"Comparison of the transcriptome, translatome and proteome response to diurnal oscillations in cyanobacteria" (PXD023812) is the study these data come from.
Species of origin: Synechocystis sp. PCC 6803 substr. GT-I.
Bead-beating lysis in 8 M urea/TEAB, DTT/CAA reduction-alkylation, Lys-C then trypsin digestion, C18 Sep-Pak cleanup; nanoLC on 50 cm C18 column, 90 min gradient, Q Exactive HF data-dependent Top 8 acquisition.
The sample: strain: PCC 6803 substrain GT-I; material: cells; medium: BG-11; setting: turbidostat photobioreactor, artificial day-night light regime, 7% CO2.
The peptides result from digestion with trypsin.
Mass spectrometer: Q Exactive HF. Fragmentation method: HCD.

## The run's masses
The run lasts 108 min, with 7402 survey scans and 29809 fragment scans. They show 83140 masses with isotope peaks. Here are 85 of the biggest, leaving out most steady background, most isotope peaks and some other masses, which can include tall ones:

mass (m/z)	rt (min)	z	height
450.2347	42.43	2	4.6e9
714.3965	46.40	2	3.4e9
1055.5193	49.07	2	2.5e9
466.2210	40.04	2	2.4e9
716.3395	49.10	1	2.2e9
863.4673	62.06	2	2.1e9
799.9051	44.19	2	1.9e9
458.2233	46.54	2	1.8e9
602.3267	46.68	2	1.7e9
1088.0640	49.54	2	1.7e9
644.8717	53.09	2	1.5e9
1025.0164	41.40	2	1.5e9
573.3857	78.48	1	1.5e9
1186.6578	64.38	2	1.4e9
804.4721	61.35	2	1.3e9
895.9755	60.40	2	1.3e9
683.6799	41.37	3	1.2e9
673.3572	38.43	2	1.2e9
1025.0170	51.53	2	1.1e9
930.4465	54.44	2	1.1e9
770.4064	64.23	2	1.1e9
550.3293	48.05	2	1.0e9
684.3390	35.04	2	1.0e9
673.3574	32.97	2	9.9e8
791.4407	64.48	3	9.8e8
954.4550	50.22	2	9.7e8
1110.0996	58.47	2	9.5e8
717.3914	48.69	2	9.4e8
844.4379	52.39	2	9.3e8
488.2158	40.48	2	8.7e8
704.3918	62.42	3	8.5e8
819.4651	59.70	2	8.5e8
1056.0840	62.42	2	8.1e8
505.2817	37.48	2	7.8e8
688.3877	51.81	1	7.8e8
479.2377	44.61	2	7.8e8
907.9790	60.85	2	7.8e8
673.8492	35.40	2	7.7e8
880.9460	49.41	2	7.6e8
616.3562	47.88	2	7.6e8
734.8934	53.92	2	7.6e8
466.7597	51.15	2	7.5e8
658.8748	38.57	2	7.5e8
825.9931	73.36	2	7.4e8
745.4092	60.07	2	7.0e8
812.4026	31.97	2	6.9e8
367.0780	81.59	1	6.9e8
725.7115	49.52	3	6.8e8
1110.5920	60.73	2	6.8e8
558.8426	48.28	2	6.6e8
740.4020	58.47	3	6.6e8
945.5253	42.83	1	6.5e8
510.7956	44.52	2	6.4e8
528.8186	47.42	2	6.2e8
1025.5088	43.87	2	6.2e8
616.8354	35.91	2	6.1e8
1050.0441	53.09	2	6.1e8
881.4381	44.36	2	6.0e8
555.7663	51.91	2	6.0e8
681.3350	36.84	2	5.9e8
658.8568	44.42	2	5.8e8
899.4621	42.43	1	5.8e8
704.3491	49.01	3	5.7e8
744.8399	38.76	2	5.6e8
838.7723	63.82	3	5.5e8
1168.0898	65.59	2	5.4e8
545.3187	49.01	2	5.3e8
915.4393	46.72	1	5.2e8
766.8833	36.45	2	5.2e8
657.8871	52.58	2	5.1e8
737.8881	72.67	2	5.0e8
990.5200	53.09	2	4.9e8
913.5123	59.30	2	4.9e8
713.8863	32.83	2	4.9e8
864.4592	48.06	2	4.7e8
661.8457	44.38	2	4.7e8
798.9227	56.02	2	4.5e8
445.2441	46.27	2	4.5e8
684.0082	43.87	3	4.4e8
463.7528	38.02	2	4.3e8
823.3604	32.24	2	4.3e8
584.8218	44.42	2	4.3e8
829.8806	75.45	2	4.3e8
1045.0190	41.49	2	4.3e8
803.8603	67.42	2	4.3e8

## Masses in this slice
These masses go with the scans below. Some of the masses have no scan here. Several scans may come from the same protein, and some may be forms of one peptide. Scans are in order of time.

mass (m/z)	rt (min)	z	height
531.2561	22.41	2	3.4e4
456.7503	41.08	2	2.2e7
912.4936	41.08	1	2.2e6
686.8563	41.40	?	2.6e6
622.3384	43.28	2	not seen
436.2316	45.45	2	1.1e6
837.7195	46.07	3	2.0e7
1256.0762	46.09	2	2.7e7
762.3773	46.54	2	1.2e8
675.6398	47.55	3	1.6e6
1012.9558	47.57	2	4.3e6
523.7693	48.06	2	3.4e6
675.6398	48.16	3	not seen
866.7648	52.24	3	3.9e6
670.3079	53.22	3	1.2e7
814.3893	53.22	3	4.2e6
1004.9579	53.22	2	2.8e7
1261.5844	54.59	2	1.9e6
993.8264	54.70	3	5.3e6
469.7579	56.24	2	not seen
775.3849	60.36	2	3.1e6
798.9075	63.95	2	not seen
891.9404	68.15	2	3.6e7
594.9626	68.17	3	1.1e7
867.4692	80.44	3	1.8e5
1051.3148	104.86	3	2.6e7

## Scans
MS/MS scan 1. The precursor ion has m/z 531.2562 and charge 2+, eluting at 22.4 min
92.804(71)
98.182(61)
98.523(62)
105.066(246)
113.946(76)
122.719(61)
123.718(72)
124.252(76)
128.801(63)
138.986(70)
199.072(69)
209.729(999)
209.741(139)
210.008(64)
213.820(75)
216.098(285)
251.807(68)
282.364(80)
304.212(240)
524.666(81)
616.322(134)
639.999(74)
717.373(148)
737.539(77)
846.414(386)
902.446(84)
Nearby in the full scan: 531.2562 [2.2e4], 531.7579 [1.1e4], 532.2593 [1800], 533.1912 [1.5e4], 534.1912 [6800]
Top candidate: SQETGPMGVR, probable, 90%
Assignments:
y6: 616.322
y7: 717.373
y8: 846.414
b2: 216.098
b2-NH3: 199.072

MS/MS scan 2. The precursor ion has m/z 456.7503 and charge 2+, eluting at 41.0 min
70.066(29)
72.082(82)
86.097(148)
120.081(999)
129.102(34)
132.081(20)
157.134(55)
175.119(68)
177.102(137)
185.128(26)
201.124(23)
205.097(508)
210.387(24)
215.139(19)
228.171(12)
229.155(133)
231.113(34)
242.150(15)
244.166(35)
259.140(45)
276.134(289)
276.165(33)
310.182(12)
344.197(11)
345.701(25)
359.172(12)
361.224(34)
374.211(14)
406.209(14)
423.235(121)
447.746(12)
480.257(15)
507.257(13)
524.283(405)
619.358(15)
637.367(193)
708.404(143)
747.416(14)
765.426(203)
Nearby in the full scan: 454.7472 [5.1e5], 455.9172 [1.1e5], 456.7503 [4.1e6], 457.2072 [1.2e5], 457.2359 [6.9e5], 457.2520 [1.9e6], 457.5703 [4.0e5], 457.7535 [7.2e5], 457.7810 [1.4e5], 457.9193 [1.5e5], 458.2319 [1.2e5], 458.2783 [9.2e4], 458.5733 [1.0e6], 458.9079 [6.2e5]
Top candidate: FGALTFTR, confident, 99%
Assignments:
y1: 175.119
y2: 276.165
y3: 423.235
y4: 524.283
y5: 637.367
y6: 708.404
y7: 765.426
b2: 205.097
b3: 276.134
y2-NH3: 259.140
y3-NH3: 406.209
y4-NH3: 507.257
y5-H2O: 619.358
y5-H2O++: 310.182
y6-H2O++: 345.701
y7-H2O: 747.416
y7-H2O++: 374.211
a2: 177.102
precursor-H2O++: 447.746
AL-CO internal: 157.134
AL internal: 185.128
LT internal: 215.139
GAL internal: 242.150
imm. L/I: 86.097
imm. F: 120.081

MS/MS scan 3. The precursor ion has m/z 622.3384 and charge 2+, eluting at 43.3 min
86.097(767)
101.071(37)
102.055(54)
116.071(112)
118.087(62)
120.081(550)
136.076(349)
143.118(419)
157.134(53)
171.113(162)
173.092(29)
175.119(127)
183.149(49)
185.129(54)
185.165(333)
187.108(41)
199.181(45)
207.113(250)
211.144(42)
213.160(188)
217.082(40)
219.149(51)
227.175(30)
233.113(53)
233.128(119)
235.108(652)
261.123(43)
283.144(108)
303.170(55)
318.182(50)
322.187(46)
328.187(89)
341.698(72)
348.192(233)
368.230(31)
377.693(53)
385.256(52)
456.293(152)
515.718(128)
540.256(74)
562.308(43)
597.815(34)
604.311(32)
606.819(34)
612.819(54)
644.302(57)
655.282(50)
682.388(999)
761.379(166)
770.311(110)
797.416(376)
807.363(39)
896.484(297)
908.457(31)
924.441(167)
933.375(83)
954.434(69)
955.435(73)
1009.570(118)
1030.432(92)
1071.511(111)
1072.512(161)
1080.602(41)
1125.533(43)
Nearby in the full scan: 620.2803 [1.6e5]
Top candidate: YAIVDPEAPLR, confident, 99%
Assignments:
y1: 175.119
y3: 385.256
y4: 456.293
y6: 682.388
y6++: 341.698
y7: 797.416
y8: 896.484
y9: 1009.570
y10: 1080.602
b2: 235.108
b3: 348.192
y3-NH3: 368.230
a2: 207.113
AI-CO internal: 157.134
PL-CO internal: 183.149
AI internal: 185.129
IV-CO internal: 185.165
PL internal: 211.144
IV internal: 213.160
IVD internal: 328.187
imm. L/I: 86.097
imm. E: 102.055
imm. Y: 136.076

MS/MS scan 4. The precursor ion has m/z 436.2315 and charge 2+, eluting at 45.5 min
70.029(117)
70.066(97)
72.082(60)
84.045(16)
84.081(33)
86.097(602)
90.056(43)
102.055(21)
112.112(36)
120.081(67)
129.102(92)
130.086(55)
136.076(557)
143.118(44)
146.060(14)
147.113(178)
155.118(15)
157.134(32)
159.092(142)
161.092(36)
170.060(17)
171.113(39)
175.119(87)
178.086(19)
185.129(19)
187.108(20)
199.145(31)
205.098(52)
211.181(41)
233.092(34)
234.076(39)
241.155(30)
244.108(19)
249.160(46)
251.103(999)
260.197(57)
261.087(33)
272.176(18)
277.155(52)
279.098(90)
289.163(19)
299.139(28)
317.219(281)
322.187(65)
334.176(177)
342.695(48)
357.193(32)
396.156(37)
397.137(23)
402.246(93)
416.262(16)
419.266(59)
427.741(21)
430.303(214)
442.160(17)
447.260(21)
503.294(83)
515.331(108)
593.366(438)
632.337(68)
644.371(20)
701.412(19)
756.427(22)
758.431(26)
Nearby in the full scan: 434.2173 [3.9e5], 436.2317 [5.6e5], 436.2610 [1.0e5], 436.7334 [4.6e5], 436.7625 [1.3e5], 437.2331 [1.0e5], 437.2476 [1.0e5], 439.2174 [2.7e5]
Top candidate: none found

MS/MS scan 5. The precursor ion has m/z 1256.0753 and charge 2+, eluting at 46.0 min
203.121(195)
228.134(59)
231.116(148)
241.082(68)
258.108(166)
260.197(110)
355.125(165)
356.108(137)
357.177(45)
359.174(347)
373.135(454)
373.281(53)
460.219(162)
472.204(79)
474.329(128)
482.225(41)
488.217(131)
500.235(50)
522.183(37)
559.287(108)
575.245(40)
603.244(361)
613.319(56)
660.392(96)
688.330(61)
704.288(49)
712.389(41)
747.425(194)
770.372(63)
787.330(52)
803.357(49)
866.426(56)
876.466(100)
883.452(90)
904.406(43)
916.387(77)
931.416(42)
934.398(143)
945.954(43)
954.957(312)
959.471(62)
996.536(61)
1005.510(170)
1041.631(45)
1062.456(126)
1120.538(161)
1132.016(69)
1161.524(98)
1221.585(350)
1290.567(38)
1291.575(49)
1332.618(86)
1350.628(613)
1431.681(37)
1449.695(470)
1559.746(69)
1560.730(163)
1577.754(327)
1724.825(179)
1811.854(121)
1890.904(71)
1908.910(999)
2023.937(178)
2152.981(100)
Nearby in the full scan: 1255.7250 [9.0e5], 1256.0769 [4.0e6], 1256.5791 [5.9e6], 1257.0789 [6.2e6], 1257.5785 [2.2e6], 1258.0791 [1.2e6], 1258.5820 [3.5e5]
Top candidate: MVQEDPSFQVETDEESGETIIK, confident, 99%
Assignments:
y2: 260.197
y3: 373.281
y4: 474.329
y6: 660.392
y7: 747.425
y8: 876.466
y9: 1005.510
y10: 1120.538
y11: 1221.585
y12: 1350.628
y13: 1449.695
y14: 1577.754
y15: 1724.825
y16: 1811.854
y17: 1908.910
y17++: 954.957
y18: 2023.937
y19: 2152.981
b2: 231.116
b3: 359.174
b4: 488.217
b5: 603.244
b7: 787.330
b8: 934.398
b9: 1062.456
b10: 1161.524
b11: 1290.567
y12-H2O: 1332.618
y13-H2O: 1431.681
y14-H2O: 1559.746
y14-NH3: 1560.730
y17-H2O: 1890.904
y17-H2O++: 945.954
y20-H2O++: 1132.016
b8-H2O: 916.387
a2: 203.121
a4: 460.219
VQ internal: 228.134
QE internal: 258.108
QED-H2O internal: 355.125
VQE internal: 357.177
QED internal: 373.135
VQED internal: 472.204
PSFQV internal: 559.287
PSFQVE internal: 688.330
b11 isotope: 1291.575

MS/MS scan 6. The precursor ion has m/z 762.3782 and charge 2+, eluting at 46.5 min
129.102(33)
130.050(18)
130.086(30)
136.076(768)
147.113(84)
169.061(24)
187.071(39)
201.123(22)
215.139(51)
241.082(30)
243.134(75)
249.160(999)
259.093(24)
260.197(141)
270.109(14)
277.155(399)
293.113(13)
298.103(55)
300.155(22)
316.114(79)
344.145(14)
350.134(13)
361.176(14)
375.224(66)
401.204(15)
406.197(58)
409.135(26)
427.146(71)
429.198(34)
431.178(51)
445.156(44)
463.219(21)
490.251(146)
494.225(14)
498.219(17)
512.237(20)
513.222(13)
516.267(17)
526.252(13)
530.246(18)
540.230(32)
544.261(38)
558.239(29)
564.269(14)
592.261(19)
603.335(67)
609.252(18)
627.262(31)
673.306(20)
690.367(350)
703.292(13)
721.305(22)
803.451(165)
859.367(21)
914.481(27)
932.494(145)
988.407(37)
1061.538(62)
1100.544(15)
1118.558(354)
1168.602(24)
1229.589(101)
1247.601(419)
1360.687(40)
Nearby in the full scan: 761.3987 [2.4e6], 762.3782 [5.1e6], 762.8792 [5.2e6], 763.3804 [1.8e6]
Top candidate: YLEGEEISIDDIK, confident, 99%
Assignments:
y1: 147.113
y2: 260.197
y3: 375.224
y4: 490.251
y5: 603.335
y6: 690.367
y7: 803.451
y8: 932.494
y9: 1061.538
y10: 1118.558
y11: 1247.601
y12: 1360.687
b2: 277.155
b3: 406.197
b4: 463.219
b5: 592.261
b6: 721.305
y1-H2O: 129.102
y1-NH3: 130.086
y8-H2O: 914.481
y10-H2O: 1100.544
y11-H2O: 1229.589
b6-H2O: 703.292
a2: 249.160
a5: 564.269
EG-H2O internal: 169.061
EG internal: 187.071
IS internal: 201.123
LE-CO internal: 215.139
EE-H2O internal: 241.082
LE internal: 243.134
EE internal: 259.093
EGE-H2O internal: 298.103
LEG internal: 300.155
EGE internal: 316.114
IDD internal: 344.145
LEGE internal: 429.198
SIDD internal: 431.178
EGEE internal: 445.156
imm. Y: 136.076

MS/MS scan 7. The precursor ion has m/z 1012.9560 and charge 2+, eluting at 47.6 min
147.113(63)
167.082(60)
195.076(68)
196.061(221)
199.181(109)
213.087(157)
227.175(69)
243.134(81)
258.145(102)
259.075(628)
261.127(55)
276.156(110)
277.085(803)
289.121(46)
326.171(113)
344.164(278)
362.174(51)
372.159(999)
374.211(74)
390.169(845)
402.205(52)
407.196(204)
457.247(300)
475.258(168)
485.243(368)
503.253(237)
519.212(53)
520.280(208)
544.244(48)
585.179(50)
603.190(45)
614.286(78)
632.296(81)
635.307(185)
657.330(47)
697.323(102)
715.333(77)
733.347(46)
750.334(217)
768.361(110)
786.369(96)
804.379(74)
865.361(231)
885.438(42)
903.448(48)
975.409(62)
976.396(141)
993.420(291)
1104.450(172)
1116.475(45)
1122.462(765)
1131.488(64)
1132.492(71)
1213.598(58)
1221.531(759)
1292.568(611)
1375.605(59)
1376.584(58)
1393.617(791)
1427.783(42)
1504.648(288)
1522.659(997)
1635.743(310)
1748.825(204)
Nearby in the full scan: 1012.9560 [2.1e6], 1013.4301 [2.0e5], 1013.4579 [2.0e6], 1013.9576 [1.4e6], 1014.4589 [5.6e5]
Top candidate: EM(ox)LIETAVEQDDDLMEK, confident, 99%
Assignments:
y1: 147.113
y2: 276.156
y3: 407.196
y4: 520.280
y5: 635.307
y6: 750.334
y7: 865.361
y8: 993.420
y9: 1122.462
y10: 1221.531
y11: 1292.568
y12: 1393.617
y13: 1522.659
y14: 1635.743
y15: 1748.825
b2: 277.085
b3: 390.169
b4: 503.253
b5: 632.296
b6: 733.347
b7: 804.379
b8: 903.448
y2-H2O: 258.145
y8-H2O: 975.409
y8-NH3: 976.396
y9-H2O: 1104.450
y12-H2O: 1375.605
y12-NH3: 1376.584
y13-H2O: 1504.648
b2-CH4SO: 213.087
b2-H2O: 259.075
b3-CH4SO: 326.171
b3-H2O: 372.159
b4-H2O: 485.243
b5-H2O: 614.286
b6-H2O: 715.333
b7-H2O: 786.369
b8-H2O: 885.438
a3: 362.174
a4: 475.258
LI-CO internal: 199.181
LI internal: 227.175
IE internal: 243.134
M(ox)L internal: 261.127
M(ox)LI internal: 374.211

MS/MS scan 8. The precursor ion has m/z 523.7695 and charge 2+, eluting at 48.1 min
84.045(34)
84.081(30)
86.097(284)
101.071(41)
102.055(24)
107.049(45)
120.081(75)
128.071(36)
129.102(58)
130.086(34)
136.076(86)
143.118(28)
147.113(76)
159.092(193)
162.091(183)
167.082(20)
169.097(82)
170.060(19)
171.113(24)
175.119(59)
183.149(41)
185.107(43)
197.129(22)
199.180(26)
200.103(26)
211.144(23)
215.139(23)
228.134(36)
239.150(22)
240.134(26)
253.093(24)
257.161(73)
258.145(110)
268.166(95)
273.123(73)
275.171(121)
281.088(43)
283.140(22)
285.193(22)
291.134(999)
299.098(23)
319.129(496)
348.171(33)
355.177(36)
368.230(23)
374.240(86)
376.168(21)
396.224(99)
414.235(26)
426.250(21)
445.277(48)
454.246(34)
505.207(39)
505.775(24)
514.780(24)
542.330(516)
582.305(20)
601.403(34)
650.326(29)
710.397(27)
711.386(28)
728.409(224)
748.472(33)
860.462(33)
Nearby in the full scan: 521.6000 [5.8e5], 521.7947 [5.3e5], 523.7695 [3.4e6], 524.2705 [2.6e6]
Top candidate: (+26)-EYWPAVQK, probable, 90%
Assignments:
y1: 147.113
y2: 275.171
y3: 374.240
y4: 445.277
y5: 542.330
y6: 728.409
b2: 319.129
b3: 505.207
y1-H2O: 129.102
y1-NH3: 130.086
y2-H2O: 257.161
y2-NH3: 258.145
y6-NH3: 711.386
a1: 128.071
a2: 291.134
AV-CO internal: 143.118
PA internal: 169.097
AV internal: 171.113
VQ internal: 228.134
PAV internal: 268.166
WPA internal: 355.177
PAVQ internal: 396.224
WPAV internal: 454.246
imm. E-H2O: 84.045
imm. K-NH3: 84.081
imm. Q: 101.071
imm. E: 102.055
imm. Y: 136.076
imm. W: 159.092

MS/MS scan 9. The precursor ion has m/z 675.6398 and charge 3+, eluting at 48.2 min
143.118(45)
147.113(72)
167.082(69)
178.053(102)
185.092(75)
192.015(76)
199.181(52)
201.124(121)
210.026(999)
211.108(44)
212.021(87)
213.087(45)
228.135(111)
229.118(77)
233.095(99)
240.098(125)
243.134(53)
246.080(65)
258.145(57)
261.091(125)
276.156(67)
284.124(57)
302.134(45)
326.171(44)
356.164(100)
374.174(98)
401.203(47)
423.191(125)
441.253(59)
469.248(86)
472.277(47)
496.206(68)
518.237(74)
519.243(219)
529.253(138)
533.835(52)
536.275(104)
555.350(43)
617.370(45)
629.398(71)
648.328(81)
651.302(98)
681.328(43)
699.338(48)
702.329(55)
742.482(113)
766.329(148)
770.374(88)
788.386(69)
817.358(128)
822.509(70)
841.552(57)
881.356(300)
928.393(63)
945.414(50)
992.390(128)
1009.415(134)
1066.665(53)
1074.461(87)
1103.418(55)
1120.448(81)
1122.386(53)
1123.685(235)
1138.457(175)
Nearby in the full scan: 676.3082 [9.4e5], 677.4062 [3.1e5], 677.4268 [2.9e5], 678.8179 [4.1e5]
Top candidate: EMLIETAVEQDDDLM(ox)EK, confident, 99%
Assignments:
y1: 147.113
y2: 276.156
y3: 423.191
y4: 536.275
y5: 651.302
y6: 766.329
y7: 881.356
y8: 1009.415
y9: 1138.457
b2: 261.091
b3: 374.174
b7: 788.386
y2-H2O: 258.145
y4-CH4SO: 472.277
y6-CH4SO: 702.329
y7-CH4SO: 817.358
y8-CH4SO: 945.414
y8-NH3: 992.390
y8-H2O++: 496.206
y9-CH4SO: 1074.461
y9-H2O: 1120.448
b3-H2O: 356.164
b4-H2O: 469.248
b6-H2O: 699.338
b7-H2O: 770.374
a2: 233.095
VE-CO internal: 201.124
VE-H2O internal: 211.108
VE internal: 229.118
IE internal: 243.134
ETA-H2O internal: 284.124
ETA internal: 302.134
ETAV internal: 401.203
Looks chimeric with: VQGPQVLLQQLK, 2+, precursor 675.91. Ions: b2 228.135, y5 629.398, y6 742.482, y7 841.552, y9 1066.665, y10 1123.685

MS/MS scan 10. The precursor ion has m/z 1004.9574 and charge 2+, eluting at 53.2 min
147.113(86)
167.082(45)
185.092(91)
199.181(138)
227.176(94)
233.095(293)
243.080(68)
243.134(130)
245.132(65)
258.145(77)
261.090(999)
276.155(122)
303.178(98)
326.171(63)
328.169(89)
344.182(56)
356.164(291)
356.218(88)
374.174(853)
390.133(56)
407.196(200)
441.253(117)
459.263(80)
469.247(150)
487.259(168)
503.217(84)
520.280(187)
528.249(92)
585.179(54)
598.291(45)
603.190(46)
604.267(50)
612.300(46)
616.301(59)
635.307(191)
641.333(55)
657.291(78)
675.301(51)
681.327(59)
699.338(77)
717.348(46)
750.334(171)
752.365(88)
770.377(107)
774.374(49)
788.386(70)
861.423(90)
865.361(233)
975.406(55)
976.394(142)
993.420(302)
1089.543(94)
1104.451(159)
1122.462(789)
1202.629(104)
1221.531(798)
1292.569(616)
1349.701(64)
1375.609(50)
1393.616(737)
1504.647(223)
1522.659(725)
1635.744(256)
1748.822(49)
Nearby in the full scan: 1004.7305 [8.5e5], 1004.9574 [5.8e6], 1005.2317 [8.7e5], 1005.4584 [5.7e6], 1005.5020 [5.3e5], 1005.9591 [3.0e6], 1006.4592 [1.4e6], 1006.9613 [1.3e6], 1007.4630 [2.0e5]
Against scan 7, this peptide measures about 16.00 Da lighter. Shared peaks include that scan's y8, y9, y10, y11, y12, y13, y14 and y15. Shifted by that mass: scan 7's b2 to 261.090, b3 to 374.174, b4 to 487.259, b5 to 616.301, b6 to 717.348.
Top candidate: EMLIETAVEQDDDLMEK, confident, 99%
Assignments:
y1: 147.113
y2: 276.155
y3: 407.196
y4: 520.280
y5: 635.307
y6: 750.334
y7: 865.361
y8: 993.420
y9: 1122.462
y10: 1221.531
y11: 1292.569
y12: 1393.616
y13: 1522.659
y14: 1635.744
y15: 1748.822
b2: 261.090
b3: 374.174
b4: 487.259
b5: 616.301
b6: 717.348
b7: 788.386
y2-H2O: 258.145
y8-H2O: 975.406
y8-NH3: 976.394
y9-H2O: 1104.451
y12-H2O: 1375.609
y13-H2O: 1504.647
b2-H2O: 243.080
b3-H2O: 356.164
b4-H2O: 469.247
b5-H2O: 598.291
b6-H2O: 699.338
b7-H2O: 770.377
a2: 233.095
a4: 459.263
LI-CO internal: 199.181
LI internal: 227.176
IE internal: 243.134
ML internal: 245.132
IET-H2O internal: 326.171
IET internal: 344.182
LIE internal: 356.218

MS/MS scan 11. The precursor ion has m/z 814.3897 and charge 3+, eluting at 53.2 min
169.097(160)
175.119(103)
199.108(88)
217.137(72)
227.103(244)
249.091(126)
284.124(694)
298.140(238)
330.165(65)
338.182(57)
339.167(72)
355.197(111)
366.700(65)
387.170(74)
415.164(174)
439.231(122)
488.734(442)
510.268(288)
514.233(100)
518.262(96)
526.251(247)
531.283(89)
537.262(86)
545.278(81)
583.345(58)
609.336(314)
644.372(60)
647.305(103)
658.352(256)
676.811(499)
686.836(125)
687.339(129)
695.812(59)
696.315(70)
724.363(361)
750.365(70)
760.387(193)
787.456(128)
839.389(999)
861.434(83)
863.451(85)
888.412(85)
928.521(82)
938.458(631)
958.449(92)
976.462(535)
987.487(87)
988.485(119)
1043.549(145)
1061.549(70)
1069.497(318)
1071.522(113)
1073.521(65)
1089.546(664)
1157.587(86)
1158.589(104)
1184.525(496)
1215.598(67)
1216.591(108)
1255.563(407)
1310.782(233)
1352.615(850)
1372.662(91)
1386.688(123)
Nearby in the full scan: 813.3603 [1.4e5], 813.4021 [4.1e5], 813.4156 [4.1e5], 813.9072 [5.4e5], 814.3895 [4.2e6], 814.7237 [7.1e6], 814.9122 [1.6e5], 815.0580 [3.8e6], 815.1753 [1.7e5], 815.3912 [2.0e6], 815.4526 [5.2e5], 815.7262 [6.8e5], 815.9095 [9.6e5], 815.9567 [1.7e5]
Top candidate: PEKYEITDIPADMVDDVATYR, confident, 99%
Assignments:
y1: 175.119
y2: 338.182
y3: 439.231
y4: 510.268
y5: 609.336
y6: 724.363
y7: 839.389
y8: 938.458
y9: 1069.497
y10: 1184.525
y11: 1255.563
y12: 1352.615
y12++: 676.811
b2: 227.103
b3: 355.197
b4: 518.262
b5: 647.305
b6: 760.387
b7: 861.434
b8: 976.462
b8++: 488.734
b9: 1089.546
b9++: 545.278
b12: 1372.662
b12++: 686.836
y9-H2O++: 526.251
b3-H2O++: 169.097
b8-H2O: 958.449
a2: 199.108
a9: 1061.549
PAD internal: 284.124
ITD internal: 330.165
PADM internal: 415.164
PADMV internal: 514.233
b12++ isotope: 687.339

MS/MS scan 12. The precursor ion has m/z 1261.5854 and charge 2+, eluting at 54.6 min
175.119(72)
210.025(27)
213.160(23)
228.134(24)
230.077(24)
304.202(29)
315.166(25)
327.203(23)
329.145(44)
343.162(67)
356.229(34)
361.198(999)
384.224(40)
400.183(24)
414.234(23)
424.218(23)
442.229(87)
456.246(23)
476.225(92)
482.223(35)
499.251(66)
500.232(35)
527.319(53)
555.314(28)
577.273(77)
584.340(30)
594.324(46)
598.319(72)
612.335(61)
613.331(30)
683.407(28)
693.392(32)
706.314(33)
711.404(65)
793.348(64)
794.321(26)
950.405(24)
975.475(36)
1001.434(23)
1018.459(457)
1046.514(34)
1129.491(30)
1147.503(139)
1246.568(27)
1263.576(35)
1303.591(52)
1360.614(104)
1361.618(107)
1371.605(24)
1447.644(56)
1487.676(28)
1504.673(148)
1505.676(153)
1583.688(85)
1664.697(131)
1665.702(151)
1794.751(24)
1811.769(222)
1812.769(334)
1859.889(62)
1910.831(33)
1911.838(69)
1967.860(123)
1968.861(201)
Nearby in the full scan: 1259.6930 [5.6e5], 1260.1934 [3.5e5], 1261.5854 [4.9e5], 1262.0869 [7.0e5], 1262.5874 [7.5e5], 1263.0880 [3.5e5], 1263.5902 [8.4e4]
Top candidate: VLDGGIGVFC(cam)GSGGVEPQSETN(deam)WR, confident, 99%
Assignments:
y1: 175.119
y2: 361.198
y3: 476.225
y4: 577.273
y5: 706.314
y6: 793.348
y8: 1018.459
y9: 1147.503
y10: 1246.568
y11: 1303.591
y12: 1360.614
y13: 1447.644
y14: 1504.673
y15: 1664.697
y16: 1811.769
y17: 1910.831
y18: 1967.860
b2: 213.160
b5: 442.229
b6: 555.314
b7: 612.335
b8: 711.404
y8-NH3: 1001.434
y9-H2O: 1129.491
y16-NH3: 1794.751
b5-H2O: 424.218
b7-H2O: 594.324
b8-H2O: 693.392
a5: 414.234
a6: 527.319
a7: 584.340
a8: 683.407
GGI internal: 228.134
DGG internal: 230.077
GIGV internal: 327.203
LDGG internal: 343.162
y12 isotope: 1361.618
y14 isotope: 1505.676
y15 isotope: 1665.702
y16 isotope: 1812.769
y17 isotope: 1911.838
y18 isotope: 1968.861

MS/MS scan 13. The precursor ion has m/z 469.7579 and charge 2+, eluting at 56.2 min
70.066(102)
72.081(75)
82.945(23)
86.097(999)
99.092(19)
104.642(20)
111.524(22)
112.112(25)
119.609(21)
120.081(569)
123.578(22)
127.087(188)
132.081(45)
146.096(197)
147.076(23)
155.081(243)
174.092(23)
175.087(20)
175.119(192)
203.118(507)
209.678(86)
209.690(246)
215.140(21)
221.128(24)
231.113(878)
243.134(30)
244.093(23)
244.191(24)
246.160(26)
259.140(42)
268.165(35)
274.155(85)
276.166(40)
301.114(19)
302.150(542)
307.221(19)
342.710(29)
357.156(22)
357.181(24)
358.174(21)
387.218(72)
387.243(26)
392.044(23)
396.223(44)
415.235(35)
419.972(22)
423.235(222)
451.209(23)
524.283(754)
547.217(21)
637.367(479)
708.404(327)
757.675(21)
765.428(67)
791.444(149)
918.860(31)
Against scan 2, the neutral mass is about 26.02 Da heavier. Shared peaks include scan 2's y1, y2, y3, y4, y5, y6 and y7. Moved by the same mass: scan 2's b2 to 231.113, b3 to 302.150.
Top candidate: (+26)-FGALTFTR, probable, 85%; alternatively anything else, unlikely, 15%
Assignments:
y1: 175.119
y2: 276.166
y3: 423.235
y4: 524.283
y5: 637.367
y6: 708.404
y7: 765.428
b1: 174.092
b2: 231.113
b3: 302.150
b4: 415.235
y2-NH3: 259.140
a1: 146.096
a2: 203.118
a3: 274.155
LT internal: 215.140
imm. L/I: 86.097
imm. F: 120.081

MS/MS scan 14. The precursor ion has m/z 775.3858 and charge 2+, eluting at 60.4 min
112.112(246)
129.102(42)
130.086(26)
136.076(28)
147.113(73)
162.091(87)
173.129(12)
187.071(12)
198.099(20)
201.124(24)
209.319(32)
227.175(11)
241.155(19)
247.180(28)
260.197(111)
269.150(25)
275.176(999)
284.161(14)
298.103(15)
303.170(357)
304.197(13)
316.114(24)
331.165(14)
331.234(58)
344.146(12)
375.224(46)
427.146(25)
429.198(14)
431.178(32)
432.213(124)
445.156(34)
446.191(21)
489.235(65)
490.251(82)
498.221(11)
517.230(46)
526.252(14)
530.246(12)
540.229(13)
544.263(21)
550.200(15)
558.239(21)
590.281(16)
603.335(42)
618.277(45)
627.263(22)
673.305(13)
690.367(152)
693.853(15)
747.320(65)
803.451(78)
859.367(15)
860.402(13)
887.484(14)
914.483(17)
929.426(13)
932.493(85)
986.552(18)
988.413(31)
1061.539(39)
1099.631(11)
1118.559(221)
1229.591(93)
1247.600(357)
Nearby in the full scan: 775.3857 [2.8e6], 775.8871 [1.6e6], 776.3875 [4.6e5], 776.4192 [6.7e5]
Against scan 6, this peptide measures about 26.02 Da heavier. The peaks in common include scan 6's y4, y5, y6, y7, y8, y9, y10 and y11. Shifted by that mass: that scan's b2 to 303.170, b3 to 432.213, b4 to 489.235, b5 to 618.277, b6 to 747.320.
Top candidate: (+26)-YLEGEEISIDDIK, possible, 60%; alternatively anything else, possible, 40%
Assignments:
y1: 147.113
y2: 260.197
y3: 375.224
y4: 490.251
y5: 603.335
y6: 690.367
y7: 803.451
y8: 932.493
y9: 1061.539
y10: 1118.559
y11: 1247.600
b2: 303.170
b3: 432.213
b4: 489.235
b5: 618.277
b6: 747.320
b7: 860.402
y1-H2O: 129.102
y1-NH3: 130.086
y8-H2O: 914.483
y11-H2O: 1229.591
b8-H2O: 929.426
a1: 162.091
a2: 275.176
a5: 590.281
IS-CO internal: 173.129
EG internal: 187.071
IS internal: 201.124
EGE-H2O internal: 298.103
EGE internal: 316.114
IDD internal: 344.146
LEGE internal: 429.198
SIDD internal: 431.178
EGEE internal: 445.156
imm. Y: 136.076

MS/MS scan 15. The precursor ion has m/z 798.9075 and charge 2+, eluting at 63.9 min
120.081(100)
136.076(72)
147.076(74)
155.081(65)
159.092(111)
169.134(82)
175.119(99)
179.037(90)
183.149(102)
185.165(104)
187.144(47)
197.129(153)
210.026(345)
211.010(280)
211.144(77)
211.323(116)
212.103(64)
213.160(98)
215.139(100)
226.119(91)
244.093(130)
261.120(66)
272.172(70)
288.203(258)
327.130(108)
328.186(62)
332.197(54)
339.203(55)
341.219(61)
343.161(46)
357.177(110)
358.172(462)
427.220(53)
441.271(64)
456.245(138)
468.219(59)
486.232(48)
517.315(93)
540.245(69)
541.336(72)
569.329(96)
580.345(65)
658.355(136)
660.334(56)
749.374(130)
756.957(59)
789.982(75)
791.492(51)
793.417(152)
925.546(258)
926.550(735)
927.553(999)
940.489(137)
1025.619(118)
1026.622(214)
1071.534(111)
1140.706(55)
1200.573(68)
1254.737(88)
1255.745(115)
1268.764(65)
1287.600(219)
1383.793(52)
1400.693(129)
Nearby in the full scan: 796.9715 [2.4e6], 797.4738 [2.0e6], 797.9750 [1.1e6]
Top candidate: VPLSEMFGYIGDLR, confident, 99%
Assignments:
y1: 175.119
y2: 288.203
y7: 793.417
y8: 940.489
y9: 1071.534
y10: 1200.573
y11: 1287.600
y12: 1400.693
y13++: 749.374
b2: 197.129
a2: 169.134
PLSE internal: 427.220
imm. F: 120.081
imm. Y: 136.076

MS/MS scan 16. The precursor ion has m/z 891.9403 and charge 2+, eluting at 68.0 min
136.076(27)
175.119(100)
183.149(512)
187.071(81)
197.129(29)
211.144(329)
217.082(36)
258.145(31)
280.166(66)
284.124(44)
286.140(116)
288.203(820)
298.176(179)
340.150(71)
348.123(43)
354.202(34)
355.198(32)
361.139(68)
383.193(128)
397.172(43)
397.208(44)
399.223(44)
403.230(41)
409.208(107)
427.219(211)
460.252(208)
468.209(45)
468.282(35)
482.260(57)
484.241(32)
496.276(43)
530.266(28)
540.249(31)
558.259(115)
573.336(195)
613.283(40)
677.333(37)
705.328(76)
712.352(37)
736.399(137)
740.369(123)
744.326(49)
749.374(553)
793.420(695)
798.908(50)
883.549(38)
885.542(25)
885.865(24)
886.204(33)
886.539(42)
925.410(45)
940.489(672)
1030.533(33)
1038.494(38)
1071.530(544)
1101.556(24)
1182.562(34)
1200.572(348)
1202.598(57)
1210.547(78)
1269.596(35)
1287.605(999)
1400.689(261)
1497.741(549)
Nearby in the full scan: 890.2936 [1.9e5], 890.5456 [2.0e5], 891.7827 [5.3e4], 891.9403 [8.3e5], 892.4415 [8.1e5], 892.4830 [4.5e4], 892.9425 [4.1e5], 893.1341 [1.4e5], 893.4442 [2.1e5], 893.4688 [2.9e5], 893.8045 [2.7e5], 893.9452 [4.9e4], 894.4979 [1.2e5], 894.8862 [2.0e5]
Against scan 15, this peptide measures about 186.07 Da heavier. The peaks in common include that scan's y2, y7, y8, y9, y10, y11, y12 and y13++. Moved by the same mass: scan 15's b2 to 383.193 (b4 here).
Top candidate: ADVPLSEMFGYIGDLR, confident, 99%
Assignments:
y1: 175.119
y2: 288.203
y3: 403.230
y4: 460.252
y5: 573.336
y6: 736.399
y7: 793.420
y8: 940.489
y9: 1071.530
y10: 1200.572
y11: 1287.605
y12: 1400.689
y13: 1497.741
y13++: 749.374
y14++: 798.908
b2: 187.071
b3: 286.140
b4: 383.193
b5: 496.276
b7: 712.352
b11: 1210.547
y10-H2O: 1182.562
y11-H2O: 1269.596
y13-H2O++: 740.369
a3: 258.145
a4: 355.198
a5: 468.282
PL-CO internal: 183.149
VP internal: 197.129
PL internal: 211.144
SE internal: 217.082
PLS-H2O internal: 280.166
PLS internal: 298.176
SEM internal: 348.123
IGDL internal: 399.223
PLSE internal: 427.219
PLSEM internal: 558.259
PLSEMF internal: 705.328
imm. Y: 136.076

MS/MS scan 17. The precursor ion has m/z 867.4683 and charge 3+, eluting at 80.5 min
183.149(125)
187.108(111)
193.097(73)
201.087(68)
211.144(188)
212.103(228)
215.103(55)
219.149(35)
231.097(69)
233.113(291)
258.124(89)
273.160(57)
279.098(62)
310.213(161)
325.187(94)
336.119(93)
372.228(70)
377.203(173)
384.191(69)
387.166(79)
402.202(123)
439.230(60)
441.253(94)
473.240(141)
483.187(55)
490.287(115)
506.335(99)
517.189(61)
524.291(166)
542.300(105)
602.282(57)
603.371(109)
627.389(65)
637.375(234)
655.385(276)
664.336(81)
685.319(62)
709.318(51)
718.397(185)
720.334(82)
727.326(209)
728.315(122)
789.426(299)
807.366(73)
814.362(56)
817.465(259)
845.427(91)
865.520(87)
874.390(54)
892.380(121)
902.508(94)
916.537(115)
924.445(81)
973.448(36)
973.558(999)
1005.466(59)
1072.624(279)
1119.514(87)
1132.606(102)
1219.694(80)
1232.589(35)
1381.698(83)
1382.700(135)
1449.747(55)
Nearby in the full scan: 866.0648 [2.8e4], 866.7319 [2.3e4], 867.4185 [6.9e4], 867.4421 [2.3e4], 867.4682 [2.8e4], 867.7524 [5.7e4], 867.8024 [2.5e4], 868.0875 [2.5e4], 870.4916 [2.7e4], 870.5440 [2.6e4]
Top candidate: PLVMTLPIGTENDFVGVVDILTEK, confident, 99%
Assignments:
y3: 377.203
y4: 490.287
y5: 603.371
y6: 718.397
y7: 817.465
y8: 916.537
y9: 973.558
y10: 1072.624
y11: 1219.694
b2: 211.144
b3: 310.213
b4: 441.253
b5: 542.300
b6: 655.385
b8: 865.520
b13: 1381.698
b5-H2O: 524.291
b6-H2O: 637.375
a2: 183.149
a6: 627.389
VD-CO internal: 187.108
VD internal: 215.103
TE internal: 231.097
b13 isotope: 1382.700

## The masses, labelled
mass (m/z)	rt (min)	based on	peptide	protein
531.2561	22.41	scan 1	SQETGPMGVR	fusA
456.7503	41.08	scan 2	FGALTFTR	fusA
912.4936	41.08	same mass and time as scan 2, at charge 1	FGALTFTR	fusA
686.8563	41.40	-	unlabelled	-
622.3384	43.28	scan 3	YAIVDPEAPLR	fusA
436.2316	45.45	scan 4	unlabelled	-
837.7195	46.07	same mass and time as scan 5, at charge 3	MVQEDPSFQVETDEESGETIIK	fusA
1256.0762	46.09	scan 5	MVQEDPSFQVETDEESGETIIK	fusA
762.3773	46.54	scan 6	YLEGEEISIDDIK	fusA
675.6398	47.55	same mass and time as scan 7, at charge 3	EM(ox)LIETAVEQDDDLMEK	fusA
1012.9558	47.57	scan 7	EM(ox)LIETAVEQDDDLMEK	fusA
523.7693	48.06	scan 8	(+26)-EYWPAVQK	fusA
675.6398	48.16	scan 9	EMLIETAVEQDDDLM(ox)EK	fusA
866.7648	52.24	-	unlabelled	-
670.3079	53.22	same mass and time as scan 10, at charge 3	EMLIETAVEQDDDLMEK	fusA
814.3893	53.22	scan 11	PEKYEITDIPADMVDDVATYR	fusA
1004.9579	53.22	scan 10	EMLIETAVEQDDDLMEK	fusA
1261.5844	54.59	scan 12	VLDGGIGVFC(cam)GSGGVEPQSETN(deam)WR	fusA
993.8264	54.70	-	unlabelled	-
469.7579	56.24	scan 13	(+26)-FGALTFTR	fusA
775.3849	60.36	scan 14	(+26)-YLEGEEISIDDIK (uncertain)	fusA, if the peptide is right
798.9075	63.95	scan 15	VPLSEMFGYIGDLR	fusA
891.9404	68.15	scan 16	ADVPLSEMFGYIGDLR	fusA
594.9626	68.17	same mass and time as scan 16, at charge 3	ADVPLSEMFGYIGDLR	fusA
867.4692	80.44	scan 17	PLVMTLPIGTENDFVGVVDILTEK	fusA
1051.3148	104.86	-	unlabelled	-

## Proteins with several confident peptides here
- Scans 1, 2, 3, 5, 6, 7, 8, 9, 10, 11, 12, 13, 15, 16 and 17: 12 peptides of Elongation factor G 1 (fusA, P28371). These scans cover residues 96-119, 157-180, 190-240, 299-309, 320-327, 428-449, 534-541, 630-639 and 642-657 of its 695 residues. Scan 14 may belong here too.